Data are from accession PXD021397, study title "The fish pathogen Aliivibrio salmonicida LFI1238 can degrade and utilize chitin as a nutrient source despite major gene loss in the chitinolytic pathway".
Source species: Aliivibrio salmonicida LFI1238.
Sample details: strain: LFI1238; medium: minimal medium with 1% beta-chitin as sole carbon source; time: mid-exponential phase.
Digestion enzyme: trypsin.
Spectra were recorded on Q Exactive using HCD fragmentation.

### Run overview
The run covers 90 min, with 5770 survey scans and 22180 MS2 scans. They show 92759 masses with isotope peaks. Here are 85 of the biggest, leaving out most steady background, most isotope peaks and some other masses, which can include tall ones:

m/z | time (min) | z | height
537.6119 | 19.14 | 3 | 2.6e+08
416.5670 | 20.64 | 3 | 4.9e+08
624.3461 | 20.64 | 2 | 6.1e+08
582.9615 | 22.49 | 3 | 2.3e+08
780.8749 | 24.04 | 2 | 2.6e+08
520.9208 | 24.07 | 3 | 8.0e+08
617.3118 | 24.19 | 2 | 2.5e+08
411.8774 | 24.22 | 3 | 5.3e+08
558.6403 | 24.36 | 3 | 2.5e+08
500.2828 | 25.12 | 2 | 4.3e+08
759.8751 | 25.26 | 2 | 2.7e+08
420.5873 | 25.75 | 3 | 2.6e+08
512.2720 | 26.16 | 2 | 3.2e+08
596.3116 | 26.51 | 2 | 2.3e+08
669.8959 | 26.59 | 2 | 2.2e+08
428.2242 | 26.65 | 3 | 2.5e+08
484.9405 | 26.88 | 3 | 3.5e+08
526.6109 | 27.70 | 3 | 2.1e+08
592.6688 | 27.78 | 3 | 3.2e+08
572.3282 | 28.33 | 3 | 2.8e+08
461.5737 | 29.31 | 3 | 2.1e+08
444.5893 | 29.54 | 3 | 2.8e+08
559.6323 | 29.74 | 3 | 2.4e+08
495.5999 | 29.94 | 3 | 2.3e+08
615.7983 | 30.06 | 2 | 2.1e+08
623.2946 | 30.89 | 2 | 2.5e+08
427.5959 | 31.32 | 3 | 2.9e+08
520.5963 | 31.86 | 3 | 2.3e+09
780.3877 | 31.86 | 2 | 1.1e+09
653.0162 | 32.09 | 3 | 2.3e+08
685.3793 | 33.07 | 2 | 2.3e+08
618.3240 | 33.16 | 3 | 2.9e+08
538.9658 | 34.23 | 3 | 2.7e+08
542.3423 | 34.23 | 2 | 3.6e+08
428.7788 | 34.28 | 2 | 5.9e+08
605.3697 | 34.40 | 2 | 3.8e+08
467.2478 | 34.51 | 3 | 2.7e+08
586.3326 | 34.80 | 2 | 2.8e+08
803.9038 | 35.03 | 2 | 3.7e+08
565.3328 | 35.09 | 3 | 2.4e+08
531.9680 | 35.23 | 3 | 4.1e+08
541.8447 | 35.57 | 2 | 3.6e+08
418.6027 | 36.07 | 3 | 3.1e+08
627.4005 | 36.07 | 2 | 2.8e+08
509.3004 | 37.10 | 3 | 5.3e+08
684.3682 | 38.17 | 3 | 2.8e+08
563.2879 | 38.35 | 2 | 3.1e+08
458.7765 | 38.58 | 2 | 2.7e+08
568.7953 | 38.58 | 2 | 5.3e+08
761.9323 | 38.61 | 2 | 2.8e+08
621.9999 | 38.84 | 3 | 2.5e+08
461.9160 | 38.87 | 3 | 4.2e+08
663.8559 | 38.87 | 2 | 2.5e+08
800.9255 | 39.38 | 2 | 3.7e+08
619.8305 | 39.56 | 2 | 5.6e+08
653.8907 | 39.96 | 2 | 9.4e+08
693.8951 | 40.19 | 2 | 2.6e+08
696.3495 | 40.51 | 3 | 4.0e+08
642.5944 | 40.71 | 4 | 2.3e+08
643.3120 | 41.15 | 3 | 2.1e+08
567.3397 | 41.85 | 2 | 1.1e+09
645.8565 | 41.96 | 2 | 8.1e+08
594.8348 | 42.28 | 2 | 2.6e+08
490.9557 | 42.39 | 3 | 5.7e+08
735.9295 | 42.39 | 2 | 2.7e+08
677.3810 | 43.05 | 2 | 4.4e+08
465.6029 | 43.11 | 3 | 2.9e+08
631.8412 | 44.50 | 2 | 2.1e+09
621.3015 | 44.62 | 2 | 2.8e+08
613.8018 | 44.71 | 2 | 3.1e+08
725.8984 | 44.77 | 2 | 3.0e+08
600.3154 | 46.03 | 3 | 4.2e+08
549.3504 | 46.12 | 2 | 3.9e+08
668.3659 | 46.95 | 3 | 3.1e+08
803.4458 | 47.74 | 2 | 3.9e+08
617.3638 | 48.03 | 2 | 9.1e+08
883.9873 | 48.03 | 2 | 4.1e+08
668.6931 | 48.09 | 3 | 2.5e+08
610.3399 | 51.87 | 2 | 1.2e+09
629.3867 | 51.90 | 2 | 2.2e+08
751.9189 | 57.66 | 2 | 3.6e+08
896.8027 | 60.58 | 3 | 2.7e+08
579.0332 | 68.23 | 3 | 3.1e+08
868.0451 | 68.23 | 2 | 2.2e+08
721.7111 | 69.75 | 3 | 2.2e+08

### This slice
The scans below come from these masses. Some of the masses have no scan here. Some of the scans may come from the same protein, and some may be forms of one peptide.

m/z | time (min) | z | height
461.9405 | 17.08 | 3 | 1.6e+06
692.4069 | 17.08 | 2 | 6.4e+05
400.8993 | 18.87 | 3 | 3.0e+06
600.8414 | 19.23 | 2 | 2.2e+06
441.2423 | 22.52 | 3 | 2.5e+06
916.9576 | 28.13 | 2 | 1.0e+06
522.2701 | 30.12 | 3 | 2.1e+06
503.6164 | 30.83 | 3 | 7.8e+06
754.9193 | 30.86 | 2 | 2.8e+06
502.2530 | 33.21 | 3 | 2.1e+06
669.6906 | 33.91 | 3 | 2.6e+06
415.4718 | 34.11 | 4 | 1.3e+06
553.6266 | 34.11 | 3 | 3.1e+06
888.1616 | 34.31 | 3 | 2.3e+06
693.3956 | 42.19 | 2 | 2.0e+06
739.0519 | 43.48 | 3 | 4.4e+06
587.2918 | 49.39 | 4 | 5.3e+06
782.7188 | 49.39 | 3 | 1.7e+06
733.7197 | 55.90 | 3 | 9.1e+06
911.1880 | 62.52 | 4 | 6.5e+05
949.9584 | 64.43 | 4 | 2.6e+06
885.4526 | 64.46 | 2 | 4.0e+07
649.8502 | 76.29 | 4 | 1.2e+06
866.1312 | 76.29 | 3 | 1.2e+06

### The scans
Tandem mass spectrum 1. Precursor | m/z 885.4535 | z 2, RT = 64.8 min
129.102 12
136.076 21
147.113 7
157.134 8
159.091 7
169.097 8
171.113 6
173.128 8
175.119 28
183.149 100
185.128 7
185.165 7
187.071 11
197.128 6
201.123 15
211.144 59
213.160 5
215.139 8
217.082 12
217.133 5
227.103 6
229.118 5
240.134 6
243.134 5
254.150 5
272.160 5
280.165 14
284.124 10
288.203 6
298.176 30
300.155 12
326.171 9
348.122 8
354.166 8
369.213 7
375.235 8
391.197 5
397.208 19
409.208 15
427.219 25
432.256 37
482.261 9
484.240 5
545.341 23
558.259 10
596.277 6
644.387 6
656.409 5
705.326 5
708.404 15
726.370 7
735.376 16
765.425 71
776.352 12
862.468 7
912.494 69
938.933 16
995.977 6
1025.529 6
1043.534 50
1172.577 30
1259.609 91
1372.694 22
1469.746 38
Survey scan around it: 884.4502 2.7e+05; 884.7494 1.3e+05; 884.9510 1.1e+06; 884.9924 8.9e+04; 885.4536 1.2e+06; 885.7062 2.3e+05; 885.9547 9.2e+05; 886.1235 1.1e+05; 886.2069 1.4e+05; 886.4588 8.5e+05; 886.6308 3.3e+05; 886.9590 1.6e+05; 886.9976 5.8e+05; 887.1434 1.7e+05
Plausible peptides: no peptide assigned
A peptide near this m/z would explain some peaks: ADIPLSEMFGYIGSLR (2+), giving y1 175.119, b2 187.071, y2 288.203, b3 300.155, y3 375.235, b4 397.208, y4 432.256, y5 545.341, y6 708.404, b7 726.370, y7 765.425, y8 912.494, y9 1043.534, y10 1172.577, y11 1259.609, y12 1372.694, y13 1469.746

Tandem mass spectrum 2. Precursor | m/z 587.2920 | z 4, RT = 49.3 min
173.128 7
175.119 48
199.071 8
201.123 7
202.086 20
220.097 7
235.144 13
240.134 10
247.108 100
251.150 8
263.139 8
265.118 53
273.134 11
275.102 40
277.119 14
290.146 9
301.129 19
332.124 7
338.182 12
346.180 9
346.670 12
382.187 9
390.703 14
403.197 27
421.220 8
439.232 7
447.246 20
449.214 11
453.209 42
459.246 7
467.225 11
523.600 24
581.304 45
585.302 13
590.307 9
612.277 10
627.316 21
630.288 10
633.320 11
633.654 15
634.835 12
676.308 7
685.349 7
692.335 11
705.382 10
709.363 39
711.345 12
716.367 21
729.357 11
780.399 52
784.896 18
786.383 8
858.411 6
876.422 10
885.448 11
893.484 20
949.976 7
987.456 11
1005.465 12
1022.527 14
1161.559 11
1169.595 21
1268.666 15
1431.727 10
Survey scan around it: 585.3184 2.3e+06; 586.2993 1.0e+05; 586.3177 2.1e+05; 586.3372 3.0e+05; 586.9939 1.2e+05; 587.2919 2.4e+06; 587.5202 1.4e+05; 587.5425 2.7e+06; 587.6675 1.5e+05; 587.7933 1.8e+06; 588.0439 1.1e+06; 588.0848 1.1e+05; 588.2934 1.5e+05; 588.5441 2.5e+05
Plausible peptides:
#1 EYGVESLHYVFELAQKYDR: 99%
Source protein: Cytosine deaminase (codA, B6ENH3)
Fragment assignments:
173.128  internal SL-CO
175.119  y1
201.123  internal SL
235.144  internal YV-CO
251.150  internal LH
263.139  internal YV
265.118  a2
273.134  internal HY-CO
275.102  b2-H2O
277.119  internal FE
290.146  y2
301.129  internal HY
332.124  b3-H2O
338.182  internal SLH
346.180  y5-H2O^2
346.670  y5-NH3^2
382.187  y6-NH3^2
390.703  y6^2
447.246  y7^2
453.209  y3
467.225  internal ESLH
523.600  y12^3
581.304  y4
585.302  y9^2
590.307  y14^3
633.320  y15^3
633.654  y15^3 M+1
634.835  y10^2
685.349  y17^3
692.335  y5-NH3
709.363  y5
716.367  y11^2
780.399  y6
784.896  y12^2
893.484  y7
1022.527  y8
1169.595  y9
1268.666  y10
1431.727  y11

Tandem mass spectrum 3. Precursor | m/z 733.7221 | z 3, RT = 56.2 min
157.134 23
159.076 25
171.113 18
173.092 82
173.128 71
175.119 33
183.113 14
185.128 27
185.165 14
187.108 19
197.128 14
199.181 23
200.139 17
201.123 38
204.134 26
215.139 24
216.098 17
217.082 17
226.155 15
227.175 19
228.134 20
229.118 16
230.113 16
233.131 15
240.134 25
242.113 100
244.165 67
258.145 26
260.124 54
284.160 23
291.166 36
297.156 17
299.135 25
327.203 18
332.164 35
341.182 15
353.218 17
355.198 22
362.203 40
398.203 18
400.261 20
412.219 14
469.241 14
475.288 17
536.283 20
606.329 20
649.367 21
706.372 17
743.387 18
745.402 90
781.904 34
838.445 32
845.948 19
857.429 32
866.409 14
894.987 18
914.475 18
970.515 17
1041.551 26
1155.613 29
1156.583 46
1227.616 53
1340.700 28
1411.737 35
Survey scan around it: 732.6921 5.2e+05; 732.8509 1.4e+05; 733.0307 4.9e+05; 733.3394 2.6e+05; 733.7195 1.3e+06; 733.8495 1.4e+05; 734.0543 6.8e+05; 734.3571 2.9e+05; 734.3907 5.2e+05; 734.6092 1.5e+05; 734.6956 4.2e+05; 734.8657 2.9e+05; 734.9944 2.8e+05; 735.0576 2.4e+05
Plausible peptides:
#1 TASITGASVALADAINHMIASGK: 99%
Source protein: Ribonuclease PH (rph, B6EPI9)
Fragment assignments:
173.092  b2
187.108  y2-NH3
204.134  y2
216.098  internal GAS
230.113  internal TGA
240.134  internal ASV-H2O
242.113  b3-H2O
258.145  internal ASV
260.124  b3
291.166  y3
355.198  b4-H2O
362.203  y4
475.288  y5
606.329  y6
706.372  y14^2
743.387  y7
857.429  y8
970.515  y9
1041.551  y10
1156.583  y11
1227.616  y12
1340.700  y13
1411.737  y14

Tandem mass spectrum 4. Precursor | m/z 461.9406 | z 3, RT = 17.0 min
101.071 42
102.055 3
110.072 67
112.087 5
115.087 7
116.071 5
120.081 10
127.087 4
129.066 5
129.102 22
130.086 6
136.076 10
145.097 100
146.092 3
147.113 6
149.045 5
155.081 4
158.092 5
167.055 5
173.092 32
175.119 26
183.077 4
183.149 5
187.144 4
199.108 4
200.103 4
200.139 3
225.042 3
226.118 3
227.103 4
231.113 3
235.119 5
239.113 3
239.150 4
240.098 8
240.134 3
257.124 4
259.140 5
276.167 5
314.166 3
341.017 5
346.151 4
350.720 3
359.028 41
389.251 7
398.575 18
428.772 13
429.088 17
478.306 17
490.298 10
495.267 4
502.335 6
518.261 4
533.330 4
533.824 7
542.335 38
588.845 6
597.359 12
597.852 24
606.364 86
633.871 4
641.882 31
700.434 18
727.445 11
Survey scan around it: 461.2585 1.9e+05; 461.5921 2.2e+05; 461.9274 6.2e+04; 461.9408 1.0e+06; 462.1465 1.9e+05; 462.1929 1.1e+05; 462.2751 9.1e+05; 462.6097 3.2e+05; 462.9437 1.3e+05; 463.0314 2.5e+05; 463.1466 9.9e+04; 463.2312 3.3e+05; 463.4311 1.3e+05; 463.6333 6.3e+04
Plausible peptides:
#1 TAQQVRPITITR: 99%
Source protein: Ribonuclease PH (rph, B6EPI9)
Fragment assignments:
101.071  immonium Q
112.087  immonium R-NH3
145.097  a2
155.081  b2-H2O
158.092  y1-NH3
173.092  b2
175.119  y1
200.103  internal AQ
257.124  internal QQ
259.140  y2-NH3
276.167  y2
350.720  y6^2
389.251  y3
428.772  y7^2
478.306  y8^2
490.298  y4
533.330  y9-H2O^2
533.824  y9-NH3^2
542.335  y9^2
597.359  y10-H2O^2
597.852  y10-NH3^2
606.364  y10^2
641.882  y11^2
700.434  y6

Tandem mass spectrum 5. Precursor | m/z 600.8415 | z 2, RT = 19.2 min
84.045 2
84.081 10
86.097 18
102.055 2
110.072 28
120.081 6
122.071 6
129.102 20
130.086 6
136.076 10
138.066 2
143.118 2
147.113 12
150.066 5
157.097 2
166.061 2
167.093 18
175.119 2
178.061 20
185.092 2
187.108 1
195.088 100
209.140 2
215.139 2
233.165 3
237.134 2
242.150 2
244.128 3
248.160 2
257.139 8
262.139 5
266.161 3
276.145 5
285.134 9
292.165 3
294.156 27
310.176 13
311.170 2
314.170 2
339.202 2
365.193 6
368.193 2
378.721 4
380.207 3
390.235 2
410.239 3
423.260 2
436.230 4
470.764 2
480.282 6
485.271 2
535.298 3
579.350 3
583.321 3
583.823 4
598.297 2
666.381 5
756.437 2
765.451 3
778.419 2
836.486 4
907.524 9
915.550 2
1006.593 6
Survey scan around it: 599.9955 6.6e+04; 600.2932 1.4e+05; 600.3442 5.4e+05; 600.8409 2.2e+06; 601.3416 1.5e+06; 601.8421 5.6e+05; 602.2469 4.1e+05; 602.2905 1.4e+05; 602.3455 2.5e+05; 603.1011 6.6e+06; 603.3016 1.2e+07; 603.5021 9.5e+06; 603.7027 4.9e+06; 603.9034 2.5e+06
Plausible peptides:
#1 GHVAAVSVGIYK: 99%
Source protein: Ribonuclease PH (rph, B6EPI9)
Fragment assignments:
84.081  immonium K-NH3
86.097  immonium L/I
110.072  immonium H
129.102  y1-H2O
130.086  y1-NH3
136.076  immonium Y
147.113  y1
157.097  internal VG
167.093  a2
187.108  internal VS
195.088  b2
209.140  internal HV-CO
237.134  internal HV
242.150  internal VAA
244.128  internal SVG
266.161  a3
276.145  b3-H2O
292.165  y2-H2O
294.156  b3
310.176  y2
365.193  b4
410.239  y8-NH3^2
423.260  y3
436.230  b5
480.282  y4
535.298  b6
579.350  y5
666.381  y6
765.451  y7
778.419  b9
836.486  y8
907.524  y9
1006.593  y10

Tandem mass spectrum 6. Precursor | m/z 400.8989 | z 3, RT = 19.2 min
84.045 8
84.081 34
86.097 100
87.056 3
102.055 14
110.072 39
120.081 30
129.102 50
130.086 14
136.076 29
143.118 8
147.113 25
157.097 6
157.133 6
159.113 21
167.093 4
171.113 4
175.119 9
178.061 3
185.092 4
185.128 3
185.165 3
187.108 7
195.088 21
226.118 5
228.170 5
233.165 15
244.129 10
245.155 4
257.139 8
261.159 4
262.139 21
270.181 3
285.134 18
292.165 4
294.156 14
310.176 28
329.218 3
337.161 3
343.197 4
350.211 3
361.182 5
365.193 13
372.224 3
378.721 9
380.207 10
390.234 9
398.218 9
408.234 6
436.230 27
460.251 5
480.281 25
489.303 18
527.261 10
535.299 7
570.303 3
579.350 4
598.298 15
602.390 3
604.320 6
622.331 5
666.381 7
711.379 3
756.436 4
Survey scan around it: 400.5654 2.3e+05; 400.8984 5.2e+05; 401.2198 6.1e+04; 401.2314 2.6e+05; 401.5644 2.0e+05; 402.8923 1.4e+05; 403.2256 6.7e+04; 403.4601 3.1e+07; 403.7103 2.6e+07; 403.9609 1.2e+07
Same neutral mass as scan 5, in a different charge state and at about the same time. The peaks in common include scan 5's b4, b5, b6, y1, y2, y4, y5 and y6.
Plausible peptides:
#1 GHVAAVSVGIYK: 90%
Source protein: Ribonuclease PH (rph, B6EPI9)
Fragment assignments:
84.081  immonium K-NH3
86.097  immonium L/I
110.072  immonium H
129.102  y1-H2O
130.086  y1-NH3
136.076  immonium Y
143.118  internal VA-CO
147.113  y1
157.097  internal VG
159.113  internal VS-CO
167.093  a2
171.113  internal VA
187.108  internal VS
195.088  b2
226.118  internal SVG-H2O
244.129  internal SVG
270.181  internal VGI
292.165  y2-H2O
294.156  b3
310.176  y2
343.197  internal VSVG
365.193  b4
408.234  a5
436.230  b5
480.281  y4
535.299  b6
579.350  y5
604.320  b7-H2O
622.331  b7
666.381  y6
Likely also present: HFIEAIVKDK (3+), giving y2 262.139, b2 285.134, y3 390.234, b3 398.218, y4 489.303, b4 527.261, b5 598.298, y5 602.390, b6 711.379

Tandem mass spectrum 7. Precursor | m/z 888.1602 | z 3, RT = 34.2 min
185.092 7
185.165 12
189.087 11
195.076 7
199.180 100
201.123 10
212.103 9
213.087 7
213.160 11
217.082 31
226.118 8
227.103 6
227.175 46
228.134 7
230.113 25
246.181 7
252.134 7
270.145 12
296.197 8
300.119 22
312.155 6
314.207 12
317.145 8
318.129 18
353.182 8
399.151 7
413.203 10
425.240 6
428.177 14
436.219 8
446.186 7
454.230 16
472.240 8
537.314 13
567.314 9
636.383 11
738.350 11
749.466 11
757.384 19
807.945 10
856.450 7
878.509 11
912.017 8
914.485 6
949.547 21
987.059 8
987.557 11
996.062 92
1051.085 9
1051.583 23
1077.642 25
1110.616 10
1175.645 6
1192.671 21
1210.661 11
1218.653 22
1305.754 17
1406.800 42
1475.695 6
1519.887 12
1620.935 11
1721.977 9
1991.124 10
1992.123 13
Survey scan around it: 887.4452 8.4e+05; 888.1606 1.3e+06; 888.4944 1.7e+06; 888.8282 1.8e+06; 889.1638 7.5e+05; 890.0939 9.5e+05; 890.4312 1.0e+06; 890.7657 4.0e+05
Plausible peptides:
#1 IISETQPATTTITLDKAEIVSFKR: 99%
Source protein: Cytosine deaminase (codA, B6ENH3)
Fragment assignments:
185.165  internal IV-CO
189.087  internal SE-CO
199.180  a2
201.123  internal IS
212.103  internal TQ-H2O
213.160  internal IV
217.082  internal SE
226.118  internal QP
227.175  b2
230.113  internal TQ
252.134  internal PAT-H2O
270.145  internal PAT
296.197  b3-H2O
300.119  internal SET-H2O
314.207  b3
318.129  internal SET
425.240  b4-H2O
446.186  internal SETQ
472.240  internal PATTT
537.314  y4
636.383  y5
749.466  y6
878.509  y7
912.017  y16^2
949.547  y8
987.059  y18-H2O^2
987.557  y18-NH3^2
996.062  y18^2
1051.085  y19-H2O^2
1051.583  y19-NH3^2
1077.642  y9
1110.616  y20^2
1175.645  y10-NH3
1192.671  y10
1218.653  y22^2
1305.754  y11
1406.800  y12
1519.887  y13
1620.935  y14
1721.977  y15
1991.124  y18
1992.123  y18 M+1

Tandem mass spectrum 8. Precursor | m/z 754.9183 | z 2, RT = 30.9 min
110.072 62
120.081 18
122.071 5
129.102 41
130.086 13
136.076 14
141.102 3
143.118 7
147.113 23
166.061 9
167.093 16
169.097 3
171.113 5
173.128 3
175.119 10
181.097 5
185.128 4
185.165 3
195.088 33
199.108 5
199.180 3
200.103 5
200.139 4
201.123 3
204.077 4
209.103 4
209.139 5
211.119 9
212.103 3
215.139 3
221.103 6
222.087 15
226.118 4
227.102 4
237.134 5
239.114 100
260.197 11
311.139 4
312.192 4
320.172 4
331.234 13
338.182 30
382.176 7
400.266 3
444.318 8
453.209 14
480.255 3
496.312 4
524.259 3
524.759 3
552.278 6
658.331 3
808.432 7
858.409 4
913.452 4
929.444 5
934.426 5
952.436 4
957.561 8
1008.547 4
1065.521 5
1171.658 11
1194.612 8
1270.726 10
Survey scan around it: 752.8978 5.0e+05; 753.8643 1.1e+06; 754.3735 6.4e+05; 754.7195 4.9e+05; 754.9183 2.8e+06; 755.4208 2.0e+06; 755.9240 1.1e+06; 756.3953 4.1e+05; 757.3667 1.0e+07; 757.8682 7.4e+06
Plausible peptides:
#1 THVDVSDPTLIALK: 99%
Source protein: Cytosine deaminase (codA, B6ENH3)
Fragment assignments:
110.072  immonium H
129.102  y1-H2O
130.086  y1-NH3
147.113  y1
171.113  internal PT-CO
181.097  internal PT-H2O
185.128  internal IA
199.108  internal PT
209.139  internal HV-CO
211.119  a2
215.139  internal TL
221.103  b2-H2O
237.134  internal HV
239.114  b2
260.197  y2
312.192  internal PTL
320.172  b3-H2O
331.234  y3
338.182  b3
444.318  y4
453.209  b4
496.312  internal PTLIA
524.259  b10-H2O^2
524.759  b10-H2O^2 M+1
552.278  b5
934.426  b9-H2O
952.436  b9
957.561  y9
1065.521  b10
1171.658  y11
1270.726  y12

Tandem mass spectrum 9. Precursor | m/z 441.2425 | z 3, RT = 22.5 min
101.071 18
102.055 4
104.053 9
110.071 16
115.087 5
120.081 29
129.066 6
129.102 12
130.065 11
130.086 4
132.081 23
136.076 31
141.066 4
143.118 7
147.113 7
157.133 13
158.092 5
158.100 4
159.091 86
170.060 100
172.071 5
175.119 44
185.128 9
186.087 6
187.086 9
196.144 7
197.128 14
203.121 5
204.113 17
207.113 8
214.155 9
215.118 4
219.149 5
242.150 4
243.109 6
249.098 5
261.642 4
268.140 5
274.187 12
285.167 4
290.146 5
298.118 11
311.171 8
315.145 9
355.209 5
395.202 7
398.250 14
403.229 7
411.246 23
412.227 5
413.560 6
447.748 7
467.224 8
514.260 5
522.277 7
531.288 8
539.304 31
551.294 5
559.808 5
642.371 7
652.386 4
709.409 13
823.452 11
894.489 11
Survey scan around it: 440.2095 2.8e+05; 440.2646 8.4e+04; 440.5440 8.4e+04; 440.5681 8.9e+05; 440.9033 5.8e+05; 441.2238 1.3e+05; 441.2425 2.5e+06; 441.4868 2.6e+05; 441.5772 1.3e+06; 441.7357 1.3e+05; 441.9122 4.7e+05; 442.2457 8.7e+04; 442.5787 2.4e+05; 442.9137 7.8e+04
Plausible peptides:
#1 WQIANGIQHVR: 99%
Source protein: Cytosine deaminase (codA, B6ENH3)
Fragment assignments:
101.071  immonium Q
110.071  immonium H
158.092  y1-NH3
159.091  immonium W
175.119  y1
243.109  internal ANG
261.642  y4-NH3^2
274.187  y2
298.118  b2-NH3
315.145  b2
355.209  y6^2
411.246  y3
412.227  y7^2
447.748  y8^2
522.277  y4-NH3
539.304  y4
559.808  y10-NH3^2
652.386  y5
709.409  y6
823.452  y7
894.489  y8

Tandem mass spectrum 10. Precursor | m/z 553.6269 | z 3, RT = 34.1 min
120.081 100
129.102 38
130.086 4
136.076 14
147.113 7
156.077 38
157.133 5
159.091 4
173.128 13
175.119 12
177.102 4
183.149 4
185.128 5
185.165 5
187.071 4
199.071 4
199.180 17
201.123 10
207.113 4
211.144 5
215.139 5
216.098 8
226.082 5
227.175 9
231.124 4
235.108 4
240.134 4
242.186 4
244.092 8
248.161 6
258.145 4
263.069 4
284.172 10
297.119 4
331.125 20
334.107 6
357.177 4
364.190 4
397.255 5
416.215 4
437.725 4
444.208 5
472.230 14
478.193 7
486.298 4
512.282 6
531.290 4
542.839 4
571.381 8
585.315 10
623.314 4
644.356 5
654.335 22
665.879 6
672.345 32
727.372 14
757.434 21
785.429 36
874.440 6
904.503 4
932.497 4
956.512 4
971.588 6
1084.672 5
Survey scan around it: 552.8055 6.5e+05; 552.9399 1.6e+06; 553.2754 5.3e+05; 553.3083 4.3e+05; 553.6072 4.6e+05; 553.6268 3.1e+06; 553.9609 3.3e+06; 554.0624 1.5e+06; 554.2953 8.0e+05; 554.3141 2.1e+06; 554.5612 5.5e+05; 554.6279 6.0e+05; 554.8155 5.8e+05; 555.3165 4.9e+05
Plausible peptides:
#1 RWELSLFSQDIKH: 99%
Source protein: Type IV pilus, mannose-sensitive hemagglutinin D (MSHK) (mshK, B6EM72)
Fragment assignments:
120.081  immonium F
156.077  y1
159.091  immonium W
173.128  internal LS-CO
201.123  internal LS
207.113  internal FS-CO
216.098  internal SQ
235.108  internal FS
242.186  internal IK
244.092  internal QD
284.172  y2
331.125  internal SQD
357.177  internal QDI
364.190  y6^2
397.255  y3
437.725  y7^2
444.208  internal SQDI
472.230  b3
478.193  internal FSQD
512.282  y4
585.315  b4
623.314  y5-NH3
654.335  b5-H2O
672.345  b5
727.372  y6
757.434  a6
785.429  b6
874.440  y7
904.503  a7
932.497  b7

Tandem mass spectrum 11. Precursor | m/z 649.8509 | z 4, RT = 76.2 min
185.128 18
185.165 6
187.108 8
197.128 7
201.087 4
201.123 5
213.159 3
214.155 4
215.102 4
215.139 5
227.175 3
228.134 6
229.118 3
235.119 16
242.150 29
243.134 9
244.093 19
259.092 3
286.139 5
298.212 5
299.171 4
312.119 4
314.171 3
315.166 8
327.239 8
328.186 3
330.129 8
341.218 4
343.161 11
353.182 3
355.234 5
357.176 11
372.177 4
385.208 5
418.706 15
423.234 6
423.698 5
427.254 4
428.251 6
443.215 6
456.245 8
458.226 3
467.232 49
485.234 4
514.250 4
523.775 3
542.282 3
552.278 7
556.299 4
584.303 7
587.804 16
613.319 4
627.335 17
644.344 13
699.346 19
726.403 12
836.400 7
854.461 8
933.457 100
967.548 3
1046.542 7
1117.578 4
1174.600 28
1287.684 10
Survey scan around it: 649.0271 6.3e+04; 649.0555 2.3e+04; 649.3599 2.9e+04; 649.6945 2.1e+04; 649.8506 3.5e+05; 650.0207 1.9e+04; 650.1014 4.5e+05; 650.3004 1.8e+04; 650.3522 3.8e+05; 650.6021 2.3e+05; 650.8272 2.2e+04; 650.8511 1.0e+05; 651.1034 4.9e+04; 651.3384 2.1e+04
Plausible peptides:
#1 ALLEEAVQLGADVIGAIPHFEFTR: 99%
Source protein: Cytosine deaminase (codA, B6ENH3)
Fragment assignments:
185.128  b2
185.165  internal VI-CO
187.108  internal DV-CO
201.087  internal EA
213.159  internal VI
214.155  internal QL-CO
215.102  internal DV
215.139  internal LE-CO
227.175  internal LL
228.134  internal VQ
235.119  internal PH
242.150  internal QL
243.134  internal LE
244.093  internal GAD
259.092  internal EE
286.139  internal ADV
298.212  b3
299.171  internal AVQ
312.119  internal EEA-H2O
328.186  internal DVI
330.129  internal EEA
341.218  internal VQL
343.161  internal GADV
355.234  internal IGAI
357.176  internal LGAD
372.177  internal LEE
385.208  internal DVIG
418.706  y6^2
423.234  y3
427.254  b4
443.215  internal LEEA
458.226  y7-H2O^2
467.232  y7^2
523.775  y8^2
552.278  y4
556.299  b5
587.804  y10^2
627.335  b6
644.344  y11^2
699.346  y5
726.403  b7
836.400  y6
854.461  b8
933.457  y7
967.548  b9
1046.542  y8
1117.578  y9
1174.600  y10
1287.684  y11

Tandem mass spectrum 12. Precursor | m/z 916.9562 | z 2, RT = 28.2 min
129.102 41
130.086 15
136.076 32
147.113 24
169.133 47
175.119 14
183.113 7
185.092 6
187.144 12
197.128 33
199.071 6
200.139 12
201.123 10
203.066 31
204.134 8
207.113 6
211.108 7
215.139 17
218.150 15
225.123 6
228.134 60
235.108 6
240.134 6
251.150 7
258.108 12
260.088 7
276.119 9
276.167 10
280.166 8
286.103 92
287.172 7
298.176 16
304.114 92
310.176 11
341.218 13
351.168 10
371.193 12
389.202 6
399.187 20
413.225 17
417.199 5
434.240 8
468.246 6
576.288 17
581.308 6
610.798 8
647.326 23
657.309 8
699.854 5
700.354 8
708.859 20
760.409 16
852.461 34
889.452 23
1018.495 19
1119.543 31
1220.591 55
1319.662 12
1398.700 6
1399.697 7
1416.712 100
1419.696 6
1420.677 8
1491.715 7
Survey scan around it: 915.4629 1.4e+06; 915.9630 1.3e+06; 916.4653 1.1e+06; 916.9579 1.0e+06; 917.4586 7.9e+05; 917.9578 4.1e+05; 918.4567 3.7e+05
Plausible peptides:
#1 SDTLPVTTEEIAYHTR: 99%
Source protein: 3-methyl-2-oxobutanoate hydroxymethyltransferase (panB, B6ELE1)
Fragment assignments:
136.076  immonium Y
169.133  internal PV-CO
175.119  y1
183.113  internal VT-H2O
187.144  internal TL-CO
197.128  internal PV
201.123  internal VT
203.066  b2
207.113  internal AY-CO
215.139  internal TL
235.108  internal AY
276.119  a3
276.167  y2
280.166  internal PVT-H2O
286.103  b3-H2O
298.176  internal PVT
304.114  b3
389.202  a4
399.187  b4-H2O
413.225  y3
417.199  b4
576.288  y4
610.798  y10^2
647.326  y5
657.309  internal PVTTEE
699.854  y12-H2O^2
700.354  y12-H2O^2 M+1
708.859  y12^2
760.409  y6
889.452  y7
1018.495  y8
1119.543  y9
1220.591  y10
1319.662  y11
1398.700  y12-H2O
1399.697  y12-NH3
1416.712  y12
1420.677  b13

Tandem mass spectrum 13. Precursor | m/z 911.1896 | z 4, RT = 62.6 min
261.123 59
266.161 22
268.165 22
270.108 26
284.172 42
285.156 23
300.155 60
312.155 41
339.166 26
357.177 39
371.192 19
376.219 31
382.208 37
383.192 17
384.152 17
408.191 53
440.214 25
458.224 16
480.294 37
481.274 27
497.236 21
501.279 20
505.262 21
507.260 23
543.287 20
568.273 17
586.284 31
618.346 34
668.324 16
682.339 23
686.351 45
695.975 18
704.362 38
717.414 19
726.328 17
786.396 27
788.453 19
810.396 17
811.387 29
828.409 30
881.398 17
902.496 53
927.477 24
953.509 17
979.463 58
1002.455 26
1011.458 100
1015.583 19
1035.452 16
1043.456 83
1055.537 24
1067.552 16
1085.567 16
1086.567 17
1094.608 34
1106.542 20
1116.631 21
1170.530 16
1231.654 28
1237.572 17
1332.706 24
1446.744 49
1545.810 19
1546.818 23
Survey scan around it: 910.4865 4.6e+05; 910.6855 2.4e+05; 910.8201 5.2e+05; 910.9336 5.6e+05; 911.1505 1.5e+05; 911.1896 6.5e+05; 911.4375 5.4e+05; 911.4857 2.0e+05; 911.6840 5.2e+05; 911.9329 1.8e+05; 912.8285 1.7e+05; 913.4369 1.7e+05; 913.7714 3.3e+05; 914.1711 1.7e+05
Plausible peptides: no confident match

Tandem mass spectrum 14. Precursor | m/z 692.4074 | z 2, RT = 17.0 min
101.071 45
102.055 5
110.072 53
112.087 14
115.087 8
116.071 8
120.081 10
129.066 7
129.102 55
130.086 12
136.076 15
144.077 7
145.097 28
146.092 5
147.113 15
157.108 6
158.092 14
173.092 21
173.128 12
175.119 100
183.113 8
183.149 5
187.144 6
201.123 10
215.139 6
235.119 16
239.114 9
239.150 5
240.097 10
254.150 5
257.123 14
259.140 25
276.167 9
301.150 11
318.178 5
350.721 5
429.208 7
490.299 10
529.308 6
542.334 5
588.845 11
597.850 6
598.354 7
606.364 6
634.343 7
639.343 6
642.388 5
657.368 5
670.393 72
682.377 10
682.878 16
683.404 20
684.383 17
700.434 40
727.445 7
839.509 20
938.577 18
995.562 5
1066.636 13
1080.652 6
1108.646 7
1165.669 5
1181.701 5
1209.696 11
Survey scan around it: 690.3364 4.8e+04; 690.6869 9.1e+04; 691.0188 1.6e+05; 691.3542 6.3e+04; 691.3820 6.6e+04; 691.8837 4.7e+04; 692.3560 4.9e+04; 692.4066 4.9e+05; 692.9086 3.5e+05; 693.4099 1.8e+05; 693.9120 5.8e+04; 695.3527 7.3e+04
The same neutral mass as scan 4, at another charge and at about the same time. The peaks in common include scan 4's b2, y1, y2, y4, y6, y6^2, y9^2 and y10^2.
Plausible peptides:
#1 TAQQVRPITITR: 99%
Source protein: Ribonuclease PH (rph, B6EPI9)
Fragment assignments:
101.071  immonium Q
112.087  immonium R-NH3
145.097  a2
157.108  y1-H2O
158.092  y1-NH3
173.092  b2
175.119  y1
187.144  internal IT-CO
215.139  internal IT
257.123  internal QQ
259.140  y2-NH3
276.167  y2
301.150  b3
350.721  y6^2
429.208  b4
490.299  y4
542.334  y9^2
597.850  y10-NH3^2
598.354  y10-NH3^2 M+1
606.364  y10^2
683.404  prec-H2O^2
684.383  b6
700.434  y6
839.509  y7-NH3
938.577  y8-NH3
995.562  b9
1066.636  y9-NH3
1080.652  a10
1108.646  b10
1181.701  a11
1209.696  b11

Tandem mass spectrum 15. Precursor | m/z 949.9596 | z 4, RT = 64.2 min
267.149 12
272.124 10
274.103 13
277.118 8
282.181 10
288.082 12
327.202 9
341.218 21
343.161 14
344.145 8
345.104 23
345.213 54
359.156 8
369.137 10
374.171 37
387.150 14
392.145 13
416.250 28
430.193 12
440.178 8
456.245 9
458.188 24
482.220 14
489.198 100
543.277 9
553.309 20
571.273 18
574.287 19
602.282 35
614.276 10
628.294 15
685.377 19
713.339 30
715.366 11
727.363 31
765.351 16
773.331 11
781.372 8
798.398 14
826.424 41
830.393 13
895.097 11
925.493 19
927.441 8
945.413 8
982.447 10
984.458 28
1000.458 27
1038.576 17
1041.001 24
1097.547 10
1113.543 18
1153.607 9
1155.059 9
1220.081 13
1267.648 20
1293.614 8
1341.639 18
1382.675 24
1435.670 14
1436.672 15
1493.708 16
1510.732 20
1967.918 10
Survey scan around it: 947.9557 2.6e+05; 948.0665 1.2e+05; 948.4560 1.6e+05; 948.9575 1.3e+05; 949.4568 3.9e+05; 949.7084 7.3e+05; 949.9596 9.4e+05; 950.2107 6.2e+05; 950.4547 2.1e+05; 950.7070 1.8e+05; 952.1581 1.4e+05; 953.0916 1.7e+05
Plausible peptides: no confident match

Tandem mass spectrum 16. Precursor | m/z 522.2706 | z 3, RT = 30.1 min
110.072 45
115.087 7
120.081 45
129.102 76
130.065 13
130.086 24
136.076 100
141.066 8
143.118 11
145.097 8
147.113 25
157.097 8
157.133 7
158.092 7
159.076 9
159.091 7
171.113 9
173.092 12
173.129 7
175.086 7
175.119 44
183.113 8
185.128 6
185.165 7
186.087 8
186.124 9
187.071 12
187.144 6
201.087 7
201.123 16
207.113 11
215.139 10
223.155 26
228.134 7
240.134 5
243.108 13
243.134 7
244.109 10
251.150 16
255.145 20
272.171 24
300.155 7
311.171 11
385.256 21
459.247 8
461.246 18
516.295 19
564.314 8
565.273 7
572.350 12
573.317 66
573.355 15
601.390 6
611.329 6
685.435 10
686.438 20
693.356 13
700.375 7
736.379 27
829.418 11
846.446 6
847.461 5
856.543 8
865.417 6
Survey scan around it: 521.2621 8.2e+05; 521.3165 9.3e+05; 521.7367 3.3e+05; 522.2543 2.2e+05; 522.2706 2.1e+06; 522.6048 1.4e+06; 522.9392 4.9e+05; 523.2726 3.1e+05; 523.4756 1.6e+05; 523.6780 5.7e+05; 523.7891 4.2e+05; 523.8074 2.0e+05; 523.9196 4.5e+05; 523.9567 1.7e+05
Plausible peptides:
#1 GKGWVTAEYGMLPR: 99%
Source protein: Ribonuclease PH (rph, B6EPI9)
Fragment assignments:
136.076  immonium Y
158.092  y1-NH3
159.091  immonium W
175.119  y1
186.124  b2
255.145  y2-NH3
272.171  y2
385.256  y3
516.295  y4
573.317  y5
611.329  b6-H2O
700.375  b7
736.379  y6
829.418  b8
865.417  y7

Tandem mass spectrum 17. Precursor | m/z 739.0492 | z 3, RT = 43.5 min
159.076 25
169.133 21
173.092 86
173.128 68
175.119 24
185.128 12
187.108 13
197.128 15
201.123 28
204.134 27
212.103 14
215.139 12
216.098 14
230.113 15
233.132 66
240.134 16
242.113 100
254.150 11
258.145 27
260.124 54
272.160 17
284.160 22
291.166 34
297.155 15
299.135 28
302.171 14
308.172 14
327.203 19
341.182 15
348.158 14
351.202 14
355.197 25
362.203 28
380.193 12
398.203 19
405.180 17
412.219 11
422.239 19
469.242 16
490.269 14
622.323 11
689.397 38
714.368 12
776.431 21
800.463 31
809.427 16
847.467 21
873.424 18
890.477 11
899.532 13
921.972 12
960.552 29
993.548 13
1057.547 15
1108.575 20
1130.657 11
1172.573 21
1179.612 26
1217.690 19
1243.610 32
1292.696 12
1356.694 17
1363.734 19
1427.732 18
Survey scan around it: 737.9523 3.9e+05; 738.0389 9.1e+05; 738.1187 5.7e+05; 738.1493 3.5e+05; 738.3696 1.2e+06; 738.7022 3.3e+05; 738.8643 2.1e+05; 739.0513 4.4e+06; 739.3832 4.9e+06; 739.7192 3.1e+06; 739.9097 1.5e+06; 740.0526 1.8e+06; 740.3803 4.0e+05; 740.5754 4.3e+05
Compared with scan 3, the neutral mass is about 15.98 Da heavier. The peaks in common include that scan's b2, b3, y2, y3 and y4. Moved by the same mass: that scan's y6 to 622.323, y8 to 873.424, y10 to 1057.547, y11 to 1172.573, y12 to 1243.610.
Plausible peptides:
#1 TASITGASVALADAINHM[Oxidation]IASGK: 99%
Source protein: Ribonuclease PH (rph, B6EPI9)
Fragment assignments:
173.092  b2
187.108  y2-NH3
204.134  y2
212.103  internal TGA-H2O
216.098  internal GAS
230.113  internal TGA
240.134  internal ASV-H2O
242.113  b3-H2O
254.150  internal ASI-H2O
258.145  internal ASV
260.124  b3
272.160  internal ASI
284.160  internal SIT-H2O
291.166  y3
302.171  internal SIT
355.197  b4-H2O
362.203  y4
380.193  y7^2
622.323  y6
714.368  y14^2
809.427  y8-CH4SO
873.424  y8
921.972  y19^2
993.548  y10-CH4SO
1057.547  y10
1108.575  y11-CH4SO
1172.573  y11
1179.612  y12-CH4SO
1243.610  y12
1292.696  y13-CH4SO
1356.694  y13
1363.734  y14-CH4SO
1427.732  y14

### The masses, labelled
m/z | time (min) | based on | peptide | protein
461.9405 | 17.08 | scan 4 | TAQQVRPITITR | rph
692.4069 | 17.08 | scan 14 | TAQQVRPITITR | rph
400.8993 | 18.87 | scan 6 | GHVAAVSVGIYK | rph
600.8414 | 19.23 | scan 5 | GHVAAVSVGIYK | rph
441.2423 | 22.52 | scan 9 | WQIANGIQHVR | codA
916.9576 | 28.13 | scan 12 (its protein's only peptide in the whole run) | SDTLPVTTEEIAYHTR | panB (rests on one peptide)
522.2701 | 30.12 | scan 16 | GKGWVTAEYGMLPR | rph
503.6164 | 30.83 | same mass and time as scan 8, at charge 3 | THVDVSDPTLIALK | codA
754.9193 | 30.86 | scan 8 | THVDVSDPTLIALK | codA
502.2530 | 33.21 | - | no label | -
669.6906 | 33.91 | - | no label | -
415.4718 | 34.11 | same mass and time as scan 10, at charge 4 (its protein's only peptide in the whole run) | RWELSLFSQDIKH | mshK (rests on one peptide)
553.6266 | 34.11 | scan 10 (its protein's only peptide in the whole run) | RWELSLFSQDIKH | mshK (rests on one peptide)
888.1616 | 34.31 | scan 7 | IISETQPATTTITLDKAEIVSFKR | codA
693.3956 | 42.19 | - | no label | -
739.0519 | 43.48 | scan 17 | TASITGASVALADAINHM[Oxidation]IASGK | rph
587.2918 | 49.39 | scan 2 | EYGVESLHYVFELAQKYDR | codA
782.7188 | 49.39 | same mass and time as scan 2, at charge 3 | EYGVESLHYVFELAQKYDR | codA
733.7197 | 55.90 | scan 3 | TASITGASVALADAINHMIASGK | rph
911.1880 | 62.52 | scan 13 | no label | -
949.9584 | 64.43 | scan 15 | no label | -
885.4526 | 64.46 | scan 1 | no label | -
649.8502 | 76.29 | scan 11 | ALLEEAVQLGADVIGAIPHFEFTR | codA
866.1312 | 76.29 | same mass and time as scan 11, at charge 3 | ALLEEAVQLGADVIGAIPHFEFTR | codA

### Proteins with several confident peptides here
- Scans 2, 7, 8, 9 and 11: 5 peptides of Cytosine deaminase (codA, B6ENH3). These scans cover residues 108-132, 165-207 and 402-425 of its 425 residues.
- Scans 3, 4, 5, 6, 14, 16 and 17: 4 peptides of Ribonuclease PH (rph, B6EPI9). These scans cover residues 7-18, 55-68, 127-149 and 157-168 of its 238 residues.